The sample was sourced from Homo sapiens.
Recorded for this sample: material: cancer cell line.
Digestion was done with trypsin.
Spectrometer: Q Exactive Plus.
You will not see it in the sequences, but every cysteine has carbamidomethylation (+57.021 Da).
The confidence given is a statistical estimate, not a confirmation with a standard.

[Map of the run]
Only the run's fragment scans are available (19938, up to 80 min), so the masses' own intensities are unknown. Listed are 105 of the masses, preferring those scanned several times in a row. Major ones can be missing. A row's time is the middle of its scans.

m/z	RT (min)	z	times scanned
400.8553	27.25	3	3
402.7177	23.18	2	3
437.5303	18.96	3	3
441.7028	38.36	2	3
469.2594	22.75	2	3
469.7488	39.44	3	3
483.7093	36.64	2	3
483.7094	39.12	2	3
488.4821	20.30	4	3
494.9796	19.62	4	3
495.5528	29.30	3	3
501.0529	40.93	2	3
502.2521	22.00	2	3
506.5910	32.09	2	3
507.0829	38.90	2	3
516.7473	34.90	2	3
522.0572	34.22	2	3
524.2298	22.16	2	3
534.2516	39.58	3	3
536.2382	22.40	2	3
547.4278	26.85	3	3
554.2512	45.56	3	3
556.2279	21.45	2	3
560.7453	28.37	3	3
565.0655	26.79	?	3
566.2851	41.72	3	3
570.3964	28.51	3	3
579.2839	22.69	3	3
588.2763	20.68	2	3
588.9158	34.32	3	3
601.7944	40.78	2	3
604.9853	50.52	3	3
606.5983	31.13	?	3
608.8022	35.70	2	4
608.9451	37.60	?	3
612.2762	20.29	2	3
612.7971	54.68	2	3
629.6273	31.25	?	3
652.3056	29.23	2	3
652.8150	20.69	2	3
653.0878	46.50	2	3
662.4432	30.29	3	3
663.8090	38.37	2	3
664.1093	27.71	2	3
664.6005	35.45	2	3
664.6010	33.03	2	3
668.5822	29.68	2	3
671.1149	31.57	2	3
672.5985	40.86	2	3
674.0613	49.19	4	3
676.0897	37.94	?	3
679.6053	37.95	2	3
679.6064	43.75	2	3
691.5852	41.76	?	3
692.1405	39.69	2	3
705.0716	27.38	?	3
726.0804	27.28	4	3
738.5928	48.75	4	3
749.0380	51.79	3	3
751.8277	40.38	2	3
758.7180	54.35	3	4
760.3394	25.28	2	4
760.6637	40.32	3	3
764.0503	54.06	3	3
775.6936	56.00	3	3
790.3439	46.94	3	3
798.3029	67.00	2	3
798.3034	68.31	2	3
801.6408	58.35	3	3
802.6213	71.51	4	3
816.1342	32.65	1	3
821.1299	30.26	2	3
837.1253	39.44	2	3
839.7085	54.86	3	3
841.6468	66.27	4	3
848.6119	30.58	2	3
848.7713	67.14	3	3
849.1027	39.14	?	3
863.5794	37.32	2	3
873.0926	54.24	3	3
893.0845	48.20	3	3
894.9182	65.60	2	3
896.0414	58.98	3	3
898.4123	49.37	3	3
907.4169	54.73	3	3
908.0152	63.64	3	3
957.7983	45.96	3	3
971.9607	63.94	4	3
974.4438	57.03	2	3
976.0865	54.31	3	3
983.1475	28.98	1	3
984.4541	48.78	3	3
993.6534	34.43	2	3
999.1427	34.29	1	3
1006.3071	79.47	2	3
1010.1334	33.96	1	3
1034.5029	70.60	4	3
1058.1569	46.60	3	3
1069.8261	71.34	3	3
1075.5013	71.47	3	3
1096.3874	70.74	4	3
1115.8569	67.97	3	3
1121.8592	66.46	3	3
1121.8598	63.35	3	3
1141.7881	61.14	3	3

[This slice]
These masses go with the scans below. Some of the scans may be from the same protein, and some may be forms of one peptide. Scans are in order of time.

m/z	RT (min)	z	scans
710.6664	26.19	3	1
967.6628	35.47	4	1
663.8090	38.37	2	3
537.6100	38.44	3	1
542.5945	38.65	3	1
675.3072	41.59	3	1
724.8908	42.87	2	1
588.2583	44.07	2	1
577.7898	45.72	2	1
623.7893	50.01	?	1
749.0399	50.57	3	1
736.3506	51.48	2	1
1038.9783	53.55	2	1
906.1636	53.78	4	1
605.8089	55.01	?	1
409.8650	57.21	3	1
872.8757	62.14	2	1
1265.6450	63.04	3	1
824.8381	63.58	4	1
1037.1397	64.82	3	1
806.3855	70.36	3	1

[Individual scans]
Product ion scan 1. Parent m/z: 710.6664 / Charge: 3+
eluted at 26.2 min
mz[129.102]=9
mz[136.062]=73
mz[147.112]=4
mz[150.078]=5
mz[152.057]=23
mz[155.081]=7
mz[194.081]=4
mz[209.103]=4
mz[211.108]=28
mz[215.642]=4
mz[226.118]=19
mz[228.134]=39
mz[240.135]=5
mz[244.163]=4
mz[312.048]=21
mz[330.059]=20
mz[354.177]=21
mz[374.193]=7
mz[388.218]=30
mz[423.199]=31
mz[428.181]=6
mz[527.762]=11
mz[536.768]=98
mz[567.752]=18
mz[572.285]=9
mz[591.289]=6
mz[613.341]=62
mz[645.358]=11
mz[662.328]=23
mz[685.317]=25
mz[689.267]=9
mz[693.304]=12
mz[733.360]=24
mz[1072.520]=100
Identified fragments: y1 (147.112), y4 (388.218), y6 (645.358), y11 (1072.520), y11++ (536.768), y12++ (572.285), b2 (228.134), y1-H2O (129.102), y11-H2O++ (527.762), b2-NH3 (211.108), PG internal (155.081), QP internal (226.118), PAA internal (240.135), QPQ internal (354.177), PGGTD internal (428.181), PQQS[Phospho]PA internal (689.267)
Suggested sequence: VQPQQS[Phospho]PAAAPGGTDEKPSGK [90%]
Protein: 26S proteasome non-ATPase regulatory subunit 2 (PSMD2, Q13200)

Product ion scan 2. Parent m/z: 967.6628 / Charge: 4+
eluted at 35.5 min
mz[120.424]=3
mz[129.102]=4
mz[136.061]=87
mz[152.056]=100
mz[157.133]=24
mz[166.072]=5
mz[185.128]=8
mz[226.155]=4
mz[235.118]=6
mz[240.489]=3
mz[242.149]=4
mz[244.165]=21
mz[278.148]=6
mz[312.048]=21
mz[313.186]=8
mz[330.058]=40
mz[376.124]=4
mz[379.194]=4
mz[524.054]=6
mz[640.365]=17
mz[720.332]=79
Identified fragments: no assignments
Suggested sequence: none found

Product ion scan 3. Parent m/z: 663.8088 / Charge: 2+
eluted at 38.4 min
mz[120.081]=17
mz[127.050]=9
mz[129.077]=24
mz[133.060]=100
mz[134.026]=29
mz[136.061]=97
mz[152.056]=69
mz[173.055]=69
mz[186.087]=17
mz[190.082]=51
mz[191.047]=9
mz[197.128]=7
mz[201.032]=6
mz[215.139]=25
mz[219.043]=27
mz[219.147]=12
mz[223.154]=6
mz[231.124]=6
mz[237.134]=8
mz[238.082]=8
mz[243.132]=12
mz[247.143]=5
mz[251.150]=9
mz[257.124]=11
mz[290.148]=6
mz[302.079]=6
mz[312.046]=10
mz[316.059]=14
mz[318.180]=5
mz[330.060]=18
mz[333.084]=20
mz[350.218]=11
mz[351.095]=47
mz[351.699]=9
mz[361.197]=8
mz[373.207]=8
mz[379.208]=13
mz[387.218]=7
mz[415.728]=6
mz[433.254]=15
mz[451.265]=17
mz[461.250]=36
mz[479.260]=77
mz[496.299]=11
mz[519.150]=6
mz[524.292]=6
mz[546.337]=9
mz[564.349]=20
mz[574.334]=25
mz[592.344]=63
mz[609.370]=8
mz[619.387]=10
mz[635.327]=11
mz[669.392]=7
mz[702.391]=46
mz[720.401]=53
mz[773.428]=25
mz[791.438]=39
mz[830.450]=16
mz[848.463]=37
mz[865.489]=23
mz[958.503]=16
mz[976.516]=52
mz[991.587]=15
Identified fragments: no assignments
Suggested sequence: no confident match

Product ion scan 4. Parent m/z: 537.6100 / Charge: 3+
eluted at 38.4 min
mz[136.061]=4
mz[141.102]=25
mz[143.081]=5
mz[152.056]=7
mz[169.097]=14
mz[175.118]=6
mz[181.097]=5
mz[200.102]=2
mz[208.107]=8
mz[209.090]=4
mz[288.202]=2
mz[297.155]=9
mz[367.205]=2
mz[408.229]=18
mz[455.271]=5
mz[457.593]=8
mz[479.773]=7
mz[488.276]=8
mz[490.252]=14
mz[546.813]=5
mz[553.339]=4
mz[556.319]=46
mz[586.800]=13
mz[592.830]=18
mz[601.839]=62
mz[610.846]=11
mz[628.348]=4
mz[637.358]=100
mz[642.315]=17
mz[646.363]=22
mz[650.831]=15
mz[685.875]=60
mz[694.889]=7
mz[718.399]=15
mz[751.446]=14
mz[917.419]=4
Identified fragments: y1 (175.118), y2 (288.202), y5 (556.319), y8 (917.419), y10++ (586.800), y11++ (650.831), y13+++ (490.252), b2 (143.081), y9-H3PO4++ (488.276), y11-H3PO4++ (601.839), y11-NH3++ (642.315), y12-H3PO4++ (637.358), AP-CO internal (141.102), AP internal (169.097), AQ internal (200.102), PAQ internal (297.155), AQVR internal (455.271)
Suggested sequence: AAPAQVRPPS[Phospho]PGNIR [99%]
Protein: Ensconsin (MAP7, Q14244)

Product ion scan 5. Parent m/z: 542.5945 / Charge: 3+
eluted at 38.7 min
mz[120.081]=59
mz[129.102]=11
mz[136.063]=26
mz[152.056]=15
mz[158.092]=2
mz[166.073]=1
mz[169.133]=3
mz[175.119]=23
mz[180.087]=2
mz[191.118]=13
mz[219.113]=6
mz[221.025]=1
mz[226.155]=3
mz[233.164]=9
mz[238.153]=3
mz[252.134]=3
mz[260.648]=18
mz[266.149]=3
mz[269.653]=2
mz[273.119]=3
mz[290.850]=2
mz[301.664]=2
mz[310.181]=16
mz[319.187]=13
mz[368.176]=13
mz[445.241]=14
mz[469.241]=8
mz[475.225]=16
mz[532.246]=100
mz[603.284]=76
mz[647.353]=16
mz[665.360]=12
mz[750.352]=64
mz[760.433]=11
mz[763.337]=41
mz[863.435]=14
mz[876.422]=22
Identified fragments: y1 (175.119), y4 (475.225), y5 (532.246), y6 (603.284), y7 (750.352), y8 (863.435), b2 (226.155), b7 (763.337), b8 (876.422), y1-NH3 (158.092), y2-NH3 (273.119), b5-H3PO4 (469.241), b7-H3PO4 (665.360), FA-CO internal (191.118), FA internal (219.113), Imm-F (120.081)
Suggested sequence: KPSSS[Phospho]PVIFAGGQDR [60%]; or KPSS[Phospho]SPVIFAGGQDR [20%]; or KPS[Phospho]SSPVIFAGGQDR [15%]
Same sequence; the site is what is uncertain.
Protein: Poly(rC)-binding protein 2 (PCBP2, Q15366)

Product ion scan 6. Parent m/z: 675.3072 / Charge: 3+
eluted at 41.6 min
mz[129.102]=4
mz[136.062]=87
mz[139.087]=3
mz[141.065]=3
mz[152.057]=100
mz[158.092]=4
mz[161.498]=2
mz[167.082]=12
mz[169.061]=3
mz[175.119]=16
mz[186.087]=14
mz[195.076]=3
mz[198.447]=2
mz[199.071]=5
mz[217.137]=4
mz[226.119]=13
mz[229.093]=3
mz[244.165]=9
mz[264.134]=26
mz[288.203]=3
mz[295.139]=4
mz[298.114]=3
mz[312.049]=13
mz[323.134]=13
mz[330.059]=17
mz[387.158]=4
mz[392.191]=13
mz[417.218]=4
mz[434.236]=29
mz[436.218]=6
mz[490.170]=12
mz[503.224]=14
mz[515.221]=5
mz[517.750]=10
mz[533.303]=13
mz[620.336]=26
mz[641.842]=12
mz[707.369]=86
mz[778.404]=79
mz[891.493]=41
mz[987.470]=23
Identified fragments: y1 (175.119), y4 (434.236), y5 (533.303), y6 (620.336), y7 (707.369), y8 (778.404), y9 (891.493), b2 (186.087), b4 (387.158), b5 (515.221), y13-H3PO4++ (641.842), b2-NH3 (169.061), a2 (158.092), PQ internal (226.119), NN internal (229.093), PS[Phospho]PQ internal (490.170)
Suggested sequence: ANNSQEPS[Phospho]PQLASSVASTR [99%]
Protein: PDZ and LIM domain protein 5 (PDLIM5, Q96HC4)

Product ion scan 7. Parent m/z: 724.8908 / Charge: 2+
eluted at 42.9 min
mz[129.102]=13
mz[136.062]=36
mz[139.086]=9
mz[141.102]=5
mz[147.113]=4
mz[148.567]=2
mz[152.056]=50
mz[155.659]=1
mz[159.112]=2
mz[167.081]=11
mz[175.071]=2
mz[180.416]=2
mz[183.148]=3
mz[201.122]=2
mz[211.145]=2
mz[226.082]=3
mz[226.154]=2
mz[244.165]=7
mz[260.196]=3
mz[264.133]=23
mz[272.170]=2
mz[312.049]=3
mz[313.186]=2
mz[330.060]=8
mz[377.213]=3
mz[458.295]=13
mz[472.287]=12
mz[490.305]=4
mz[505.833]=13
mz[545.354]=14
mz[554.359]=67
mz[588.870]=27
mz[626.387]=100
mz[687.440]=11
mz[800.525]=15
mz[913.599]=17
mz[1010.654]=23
Identified fragments: y1 (147.113), y2 (260.196), y4 (458.295), y6 (687.440), y7 (800.525), y8 (913.599), y9 (1010.654), y9++ (505.833), y10++ (554.359), b2 (175.071), y1-H2O (129.102), y10-H2O++ (545.354), y11-H3PO4++ (588.870), PI-CO internal (183.148), PI internal (211.145), KP internal (226.154)
Suggested sequence: SSS[Phospho]PPILTKPTLK [99%]
Protein: Histone acetyltransferase KAT6A (KAT6A, Q92794)

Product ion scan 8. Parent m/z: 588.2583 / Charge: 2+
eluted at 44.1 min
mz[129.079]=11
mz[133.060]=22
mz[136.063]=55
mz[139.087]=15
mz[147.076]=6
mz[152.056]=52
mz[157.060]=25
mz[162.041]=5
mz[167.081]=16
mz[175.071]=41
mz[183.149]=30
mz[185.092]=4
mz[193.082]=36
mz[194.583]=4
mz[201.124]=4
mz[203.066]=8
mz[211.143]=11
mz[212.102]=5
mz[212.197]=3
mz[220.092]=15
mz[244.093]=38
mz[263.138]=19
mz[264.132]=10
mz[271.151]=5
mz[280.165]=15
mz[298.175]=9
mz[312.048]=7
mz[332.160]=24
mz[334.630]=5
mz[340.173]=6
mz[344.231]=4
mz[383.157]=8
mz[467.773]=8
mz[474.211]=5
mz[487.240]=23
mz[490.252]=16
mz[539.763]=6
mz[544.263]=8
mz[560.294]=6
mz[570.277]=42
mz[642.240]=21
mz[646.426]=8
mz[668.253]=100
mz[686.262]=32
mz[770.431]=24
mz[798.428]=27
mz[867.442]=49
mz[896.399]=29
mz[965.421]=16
Identified fragments: y2 (193.082), y5 (490.252), b2 (271.151), b5 (686.262), b7 (896.399), y2-H2O (175.071), b3-H3PO4 (340.173), b4-H3PO4 (487.240), b5-H2O (668.253), b5-H2O++ (334.630), b6-H2O++ (383.157), b7-H3PO4 (798.428), b8-H2O (965.421), PLS-H2O internal (280.165), PLS internal (298.175)
Suggested sequence: RNS[Phospho]FTPLSSS [98%]
Protein: 6-phosphofructo-2-kinase/fructose-2,6-bisphosphatase 2 (PFKFB2, O60825)

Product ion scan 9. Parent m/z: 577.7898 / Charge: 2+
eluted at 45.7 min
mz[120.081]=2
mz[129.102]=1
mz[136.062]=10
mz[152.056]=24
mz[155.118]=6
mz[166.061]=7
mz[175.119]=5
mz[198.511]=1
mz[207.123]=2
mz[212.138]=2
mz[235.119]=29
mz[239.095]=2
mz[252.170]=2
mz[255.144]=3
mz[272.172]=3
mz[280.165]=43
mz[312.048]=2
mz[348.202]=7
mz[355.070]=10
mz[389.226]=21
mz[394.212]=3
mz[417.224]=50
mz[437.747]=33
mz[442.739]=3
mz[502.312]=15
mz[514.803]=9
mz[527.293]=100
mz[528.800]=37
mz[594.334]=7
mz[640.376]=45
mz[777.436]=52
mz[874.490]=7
Identified fragments: y1 (175.119), y2 (272.172), y5 (527.293), y6 (640.376), y7 (777.436), y7++ (389.226), y8 (874.490), y8++ (437.747), y2-NH3 (255.144), b3-H3PO4 (280.165), b4-H3PO4 (417.224), precursor-H3PO4++ (528.800), PH-CO internal (207.123), PH internal (235.119), LPH internal (348.202)
Suggested sequence: S[Phospho]LPHLPGTPR [99%]
Protein: Ensconsin (MAP7, Q14244)

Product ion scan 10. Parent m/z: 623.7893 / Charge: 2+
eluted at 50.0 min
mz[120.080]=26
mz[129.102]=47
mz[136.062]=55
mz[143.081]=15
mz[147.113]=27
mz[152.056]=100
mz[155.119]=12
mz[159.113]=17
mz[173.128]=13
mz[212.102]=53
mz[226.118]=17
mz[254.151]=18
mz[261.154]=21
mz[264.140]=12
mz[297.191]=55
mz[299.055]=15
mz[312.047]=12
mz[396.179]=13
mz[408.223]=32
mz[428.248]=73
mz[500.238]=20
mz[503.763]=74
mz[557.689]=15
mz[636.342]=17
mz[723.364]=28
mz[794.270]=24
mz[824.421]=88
Identified fragments: y1 (147.113), y2 (261.154), y3 (408.223), y5 (636.342), y6 (723.364), y7 (824.421), b2 (143.081), y1-H2O (129.102), y9-H3PO4++ (503.763), b3-H3PO4 (212.102), Imm-F (120.080)
Suggested sequence: AAS[Phospho]ITSEVFNK [99%]
Protein: FACT complex subunit SPT16 (SUPT16H, Q9Y5B9)

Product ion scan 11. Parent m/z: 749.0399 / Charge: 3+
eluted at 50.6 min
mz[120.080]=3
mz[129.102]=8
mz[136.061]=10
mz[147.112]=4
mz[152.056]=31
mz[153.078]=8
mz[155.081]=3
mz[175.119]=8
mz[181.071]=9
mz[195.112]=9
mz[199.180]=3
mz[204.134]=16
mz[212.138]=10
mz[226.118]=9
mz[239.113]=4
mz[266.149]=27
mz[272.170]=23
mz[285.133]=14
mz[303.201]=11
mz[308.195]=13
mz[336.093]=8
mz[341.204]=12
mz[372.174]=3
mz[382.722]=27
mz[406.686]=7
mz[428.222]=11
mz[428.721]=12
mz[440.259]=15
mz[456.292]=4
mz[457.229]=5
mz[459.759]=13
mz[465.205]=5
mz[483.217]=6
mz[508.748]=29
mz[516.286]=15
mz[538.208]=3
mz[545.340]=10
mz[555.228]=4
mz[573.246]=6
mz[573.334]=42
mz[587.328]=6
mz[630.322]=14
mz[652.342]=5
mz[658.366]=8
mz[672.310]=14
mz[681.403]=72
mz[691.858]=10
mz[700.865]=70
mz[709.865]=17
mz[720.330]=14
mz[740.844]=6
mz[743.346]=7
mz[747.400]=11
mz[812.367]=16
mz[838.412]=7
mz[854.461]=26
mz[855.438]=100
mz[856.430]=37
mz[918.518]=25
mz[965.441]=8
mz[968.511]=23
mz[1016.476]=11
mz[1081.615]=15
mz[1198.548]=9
Identified fragments: y1 (175.119), y2 (272.170), y4 (456.292), y6 (681.403), y6++ (341.204), y9++ (508.748), b8 (747.400), y7-H3PO4++ (382.722), y9-H3PO4 (918.518), y9-H3PO4++ (459.759), y14-H3PO4++ (652.342), y15-H3PO4++ (700.865), y15-H2O++ (740.844), y18-H3PO4++ (854.461), PPA internal (266.149), PPL internal (308.195), PGT[Phospho] internal (336.093), PPGSGS internal (483.217), PPAPPL internal (573.334)
Suggested sequence: SSPPAPPLPPGSGSPGT[Phospho]PQALPR [90%]
Protein: SH3 domain-binding protein 1 (SH3BP1, Q9Y3L3)

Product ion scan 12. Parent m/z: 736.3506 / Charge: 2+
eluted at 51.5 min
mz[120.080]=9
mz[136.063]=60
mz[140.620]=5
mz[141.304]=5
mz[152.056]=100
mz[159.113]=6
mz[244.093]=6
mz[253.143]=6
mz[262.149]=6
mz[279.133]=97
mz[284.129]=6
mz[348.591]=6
Identified fragments: no assignments
Suggested sequence: unassigned

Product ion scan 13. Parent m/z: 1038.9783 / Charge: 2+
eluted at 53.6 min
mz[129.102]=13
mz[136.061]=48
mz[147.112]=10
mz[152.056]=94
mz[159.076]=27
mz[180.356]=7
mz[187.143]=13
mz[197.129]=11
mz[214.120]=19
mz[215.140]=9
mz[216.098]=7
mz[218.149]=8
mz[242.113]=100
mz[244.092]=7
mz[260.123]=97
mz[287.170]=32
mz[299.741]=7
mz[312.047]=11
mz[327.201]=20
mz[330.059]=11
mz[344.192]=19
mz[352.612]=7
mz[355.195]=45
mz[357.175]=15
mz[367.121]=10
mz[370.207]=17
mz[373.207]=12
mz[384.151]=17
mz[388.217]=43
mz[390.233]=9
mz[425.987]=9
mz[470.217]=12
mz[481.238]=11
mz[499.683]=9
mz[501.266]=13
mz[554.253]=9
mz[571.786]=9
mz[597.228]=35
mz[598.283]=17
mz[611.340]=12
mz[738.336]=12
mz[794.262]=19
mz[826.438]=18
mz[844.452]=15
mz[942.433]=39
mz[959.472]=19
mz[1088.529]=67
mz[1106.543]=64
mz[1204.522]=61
Identified fragments: y1 (147.112), y2 (218.149), y8 (942.433), y10 (1204.522), b2 (159.076), b3 (260.123), b4 (373.207), b5 (501.266), y1-H2O (129.102), y3-H3PO4 (287.170), y4-H3PO4 (388.217), y5-NH3 (597.228), y8-H3PO4 (844.452), y9-H3PO4 (959.472), y10-H3PO4 (1106.543), b3-H2O (242.113), b4-H2O (355.195), b6-H2O (598.283), TL-CO internal (187.143), TL-H2O internal (197.129), TL internal (215.140), TN internal (216.098), QD internal (244.092), LQD internal (357.175)
Suggested sequence: TGTLQDGTVFDTNIQTS[Phospho]AK [95%]
Protein: Peptidyl-prolyl cis-trans isomerase FKBP3 (FKBP3, Q00688)

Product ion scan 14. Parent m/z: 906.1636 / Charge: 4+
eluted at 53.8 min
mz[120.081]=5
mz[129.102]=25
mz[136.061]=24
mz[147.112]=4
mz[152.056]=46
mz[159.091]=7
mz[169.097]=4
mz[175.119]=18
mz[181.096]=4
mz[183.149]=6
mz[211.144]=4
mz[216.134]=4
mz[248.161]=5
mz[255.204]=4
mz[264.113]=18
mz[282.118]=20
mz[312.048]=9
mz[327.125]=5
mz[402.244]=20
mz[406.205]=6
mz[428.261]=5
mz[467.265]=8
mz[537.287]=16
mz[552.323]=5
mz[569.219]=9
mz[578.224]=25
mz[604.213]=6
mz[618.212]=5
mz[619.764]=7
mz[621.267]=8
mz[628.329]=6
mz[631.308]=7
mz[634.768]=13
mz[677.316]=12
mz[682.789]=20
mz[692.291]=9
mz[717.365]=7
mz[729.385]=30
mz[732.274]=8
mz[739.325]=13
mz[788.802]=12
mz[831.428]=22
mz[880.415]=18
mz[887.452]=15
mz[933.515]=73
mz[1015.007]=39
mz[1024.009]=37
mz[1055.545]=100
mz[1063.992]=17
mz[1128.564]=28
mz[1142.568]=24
Identified fragments: y1 (175.119), y4 (402.244), y7 (729.385), y9 (887.452), y11 (1055.545), y12 (1142.568), y20++ (1024.009), b3 (282.118), b12++ (618.212), y13-H2O++ (631.308), y20-H2O++ (1015.007), y22-H2O++ (1128.564), b12-H3PO4++ (569.219), b14-H3PO4++ (682.789), b15-H3PO4++ (739.325), PA internal (169.097), LP-CO internal (183.149), LP internal (211.144), Imm-F (120.081)
Suggested sequence: SGHS[Phospho]DSN[Deamidated]GFAGHINLPDLVQQSHSPAGTPTEGLGR [90%]
Protein: TRAF2 and NCK-interacting protein kinase (TNIK, Q9UKE5)

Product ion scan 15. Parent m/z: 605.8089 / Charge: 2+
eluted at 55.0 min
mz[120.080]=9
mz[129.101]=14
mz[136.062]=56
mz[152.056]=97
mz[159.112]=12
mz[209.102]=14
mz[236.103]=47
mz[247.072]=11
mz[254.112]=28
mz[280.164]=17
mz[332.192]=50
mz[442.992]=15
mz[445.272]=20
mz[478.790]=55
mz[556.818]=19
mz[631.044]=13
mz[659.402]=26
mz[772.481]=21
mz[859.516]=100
Identified fragments: y4 (332.192), y5 (445.272), y7 (659.402), y8 (772.481), y9 (859.516), y10++ (478.790), y1-H2O (129.101), b3-H3PO4 (254.112), precursor-H3PO4++ (556.818)
Suggested sequence: SS[Phospho]PSLTILAGGK [80%]; or S[Phospho]SPSLTILAGGK [15%]
Same sequence; the site is what is uncertain.
Protein: Delta-1-pyrroline-5-carboxylate dehydrogenase, mitochondrial (ALDH4A1, P30038)

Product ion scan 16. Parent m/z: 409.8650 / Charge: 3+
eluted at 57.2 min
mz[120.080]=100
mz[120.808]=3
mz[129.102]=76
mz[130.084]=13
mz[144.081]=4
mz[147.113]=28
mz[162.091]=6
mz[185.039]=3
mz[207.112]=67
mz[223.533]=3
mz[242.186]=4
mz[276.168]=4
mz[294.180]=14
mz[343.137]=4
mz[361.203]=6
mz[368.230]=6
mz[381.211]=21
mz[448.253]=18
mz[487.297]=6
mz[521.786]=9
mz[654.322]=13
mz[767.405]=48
Identified fragments: no assignments
Suggested sequence: unknown

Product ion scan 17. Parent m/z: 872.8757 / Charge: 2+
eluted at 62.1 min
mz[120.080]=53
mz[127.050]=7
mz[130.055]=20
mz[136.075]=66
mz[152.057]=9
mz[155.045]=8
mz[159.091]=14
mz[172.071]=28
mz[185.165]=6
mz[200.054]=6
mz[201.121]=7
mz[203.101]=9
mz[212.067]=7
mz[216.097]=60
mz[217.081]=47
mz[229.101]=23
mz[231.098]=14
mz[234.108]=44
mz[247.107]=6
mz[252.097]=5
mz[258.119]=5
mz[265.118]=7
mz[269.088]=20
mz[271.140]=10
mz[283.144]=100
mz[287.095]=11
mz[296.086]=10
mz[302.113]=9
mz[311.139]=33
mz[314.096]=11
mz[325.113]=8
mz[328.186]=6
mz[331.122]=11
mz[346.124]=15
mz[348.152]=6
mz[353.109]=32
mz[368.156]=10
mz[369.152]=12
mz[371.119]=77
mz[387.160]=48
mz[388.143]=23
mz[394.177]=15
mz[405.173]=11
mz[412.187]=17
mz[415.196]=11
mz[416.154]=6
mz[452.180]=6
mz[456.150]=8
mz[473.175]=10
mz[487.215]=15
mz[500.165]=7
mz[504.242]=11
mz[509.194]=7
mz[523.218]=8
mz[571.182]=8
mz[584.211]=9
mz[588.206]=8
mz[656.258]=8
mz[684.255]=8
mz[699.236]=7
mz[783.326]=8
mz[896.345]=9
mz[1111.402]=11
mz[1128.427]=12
Identified fragments: y2 (234.108), y3 (348.152), y4 (405.173), y5 (504.242), b2 (311.139), b3 (412.187), b5 (656.258), b9 (1128.427), y2-H2O (216.097), y2-NH3 (217.081), y3-NH3 (331.122), y4-H2O (387.160), y4-NH3 (388.143), y5-NH3 (487.215), b3-H2O (394.177), b4-H2O (523.218), b9-NH3 (1111.402), a2 (283.144), GN internal (172.071), TE-CO internal (203.101), TE internal (231.098), YT-H2O internal (247.107), YT internal (265.118), VGN internal (271.140), WD internal (302.113), DLV internal (328.186), TED internal (346.124), WDL internal (415.196), NWD internal (416.154), DGNW internal (473.175), Imm-F (120.080), Imm-Y (136.075), Imm-W (159.091)
Suggested sequence: FYTEDGNWDLVGNNT [99%]
Protein: Catalase (CAT, P04040)

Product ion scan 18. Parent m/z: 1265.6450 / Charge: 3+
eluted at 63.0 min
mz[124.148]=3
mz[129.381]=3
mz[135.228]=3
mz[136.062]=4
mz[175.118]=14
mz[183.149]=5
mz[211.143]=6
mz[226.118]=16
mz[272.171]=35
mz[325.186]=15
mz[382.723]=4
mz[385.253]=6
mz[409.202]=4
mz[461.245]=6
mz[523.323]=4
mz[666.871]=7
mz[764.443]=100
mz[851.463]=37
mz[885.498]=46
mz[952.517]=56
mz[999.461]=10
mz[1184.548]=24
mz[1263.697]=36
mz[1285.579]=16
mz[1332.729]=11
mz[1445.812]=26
Identified fragments: y1 (175.118), y2 (272.171), y3 (385.253), y7 (764.443), y7++ (382.723), y8 (851.463), y9 (952.517), y12 (1263.697), y13-H3PO4 (1332.729), y13-H3PO4++ (666.871), y14-H3PO4 (1445.812), y17-H3PO4++ (885.498), b4-H2O (409.202), PI-CO internal (183.149), PI internal (211.143), PQ internal (226.118), PQV internal (325.186), PILAQ internal (523.323)
Suggested sequence: EVTPILAQTQSSGPQTSTTPQVLS[Phospho]PTITSPPNALPR [90%]
Protein: Cell division cycle protein 27 homolog (CDC27, P30260)

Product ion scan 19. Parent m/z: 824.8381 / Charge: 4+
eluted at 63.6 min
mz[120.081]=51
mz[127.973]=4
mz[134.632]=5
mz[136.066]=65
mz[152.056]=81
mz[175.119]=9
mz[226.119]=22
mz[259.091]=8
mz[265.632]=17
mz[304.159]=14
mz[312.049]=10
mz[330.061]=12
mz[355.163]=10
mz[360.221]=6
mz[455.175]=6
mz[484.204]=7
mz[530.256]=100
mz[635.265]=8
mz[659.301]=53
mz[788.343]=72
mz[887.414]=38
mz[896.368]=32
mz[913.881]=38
Identified fragments: y1 (175.119), y2 (304.159), y4 (530.256), y4++ (265.632), y5 (659.301), y6 (788.343), y7 (887.414), b5 (635.265), b8 (896.368), y15-H3PO4++ (913.881), PQ internal (226.119), EE internal (259.091), EPQ internal (355.163), EPQE internal (484.204), Imm-F (120.081)
Suggested sequence: YQDEVFGGFVTEPQEES[Phospho]EEEVEEPEER [85%]
Protein: Ras GTPase-activating protein-binding protein 1 (G3BP1, Q13283)

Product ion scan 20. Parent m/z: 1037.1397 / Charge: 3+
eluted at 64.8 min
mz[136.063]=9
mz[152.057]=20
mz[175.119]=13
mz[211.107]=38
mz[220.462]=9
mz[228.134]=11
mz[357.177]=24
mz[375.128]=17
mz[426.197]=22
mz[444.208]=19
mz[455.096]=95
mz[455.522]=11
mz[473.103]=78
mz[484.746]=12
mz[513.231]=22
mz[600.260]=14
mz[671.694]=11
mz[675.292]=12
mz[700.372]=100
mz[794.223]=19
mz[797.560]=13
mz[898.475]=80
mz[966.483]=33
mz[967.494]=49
Identified fragments: y1 (175.119), y8 (700.372), y10 (898.475), b3 (357.177), b4 (444.208), b7 (675.292), y11-H3PO4 (967.494), b2-H2O (211.107), b4-H2O (426.197), b5-H2O (513.231), b6-H2O (600.260), VQ internal (228.134)
Suggested sequence: [Acetyl]-SVQSSSGSLEGPPSWSQLSTS[Phospho]PTPGSAAAAR [55%]
Protein: Serine/threonine-protein kinase tousled-like 1 (TLK1, Q9UKI8), if the peptide is right

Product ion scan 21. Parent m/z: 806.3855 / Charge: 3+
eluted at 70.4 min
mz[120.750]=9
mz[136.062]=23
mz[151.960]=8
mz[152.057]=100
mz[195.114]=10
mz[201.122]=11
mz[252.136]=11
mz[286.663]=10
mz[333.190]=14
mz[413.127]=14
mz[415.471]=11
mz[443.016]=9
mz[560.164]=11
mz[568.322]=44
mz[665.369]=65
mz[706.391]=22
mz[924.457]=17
Identified fragments: y5 (568.322), y6 (665.369), y6++ (333.190), y9 (924.457), b2 (201.122)
Suggested sequence: LSLS[Phospho]PISLAESWEDGSPPPQAR [35%]; or LSLSPISLAES[Phospho]WEDGSPPPQAR [15%]; or LSLSPIS[Phospho]LAESWEDGSPPPQAR [5%]
Same sequence; the site is what is uncertain.
Protein: Uncharacterized protein C1orf226 (C1orf226, A1L170), if the peptide is right

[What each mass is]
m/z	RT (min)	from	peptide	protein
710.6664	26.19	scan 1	VQPQQS[Phospho]PAAAPGGTDEKPSGK	PSMD2
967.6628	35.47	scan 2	not assigned	-
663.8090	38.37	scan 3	not assigned	-
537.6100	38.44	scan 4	AAPAQVRPPS[Phospho]PGNIR	MAP7
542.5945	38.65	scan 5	KPSSS[Phospho]PVIFAGGQDR (site uncertain)	PCBP2
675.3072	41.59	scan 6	ANNSQEPS[Phospho]PQLASSVASTR	PDLIM5
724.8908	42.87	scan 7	SSS[Phospho]PPILTKPTLK	KAT6A
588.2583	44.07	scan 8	RNS[Phospho]FTPLSSS	PFKFB2
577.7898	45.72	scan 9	S[Phospho]LPHLPGTPR	MAP7
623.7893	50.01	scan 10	AAS[Phospho]ITSEVFNK	SUPT16H
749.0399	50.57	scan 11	SSPPAPPLPPGSGSPGT[Phospho]PQALPR	SH3BP1
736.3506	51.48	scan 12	not assigned	-
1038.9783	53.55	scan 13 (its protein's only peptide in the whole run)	TGTLQDGTVFDTNIQTS[Phospho]AK	FKBP3 (rests on one peptide)
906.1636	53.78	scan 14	SGHS[Phospho]DSN[Deamidated]GFAGHINLPDLVQQSHSPAGTPTEGLGR	TNIK
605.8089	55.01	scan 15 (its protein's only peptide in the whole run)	SS[Phospho]PSLTILAGGK (site uncertain)	ALDH4A1 (rests on one peptide)
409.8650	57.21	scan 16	not assigned	-
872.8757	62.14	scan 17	FYTEDGNWDLVGNNT	CAT
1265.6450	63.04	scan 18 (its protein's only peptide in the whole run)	EVTPILAQTQSSGPQTSTTPQVLS[Phospho]PTITSPPNALPR	CDC27 (rests on one peptide)
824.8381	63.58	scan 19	YQDEVFGGFVTEPQEES[Phospho]EEEVEEPEER	G3BP1
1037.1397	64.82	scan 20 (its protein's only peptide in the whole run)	[Acetyl]-SVQSSSGSLEGPPSWSQLSTS[Phospho]PTPGSAAAAR (uncertain)	TLK1, if the peptide is right (rests on one peptide)
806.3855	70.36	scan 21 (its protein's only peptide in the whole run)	LSLS[Phospho]PISLAESWEDGSPPPQAR (only a guess)	C1orf226, if the peptide is right (rests on one peptide)

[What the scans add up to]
- Scans 4 and 9: 2 peptides of Ensconsin (MAP7, Q14244). These scans cover residues 335-344 and 356-370 of its 749 residues.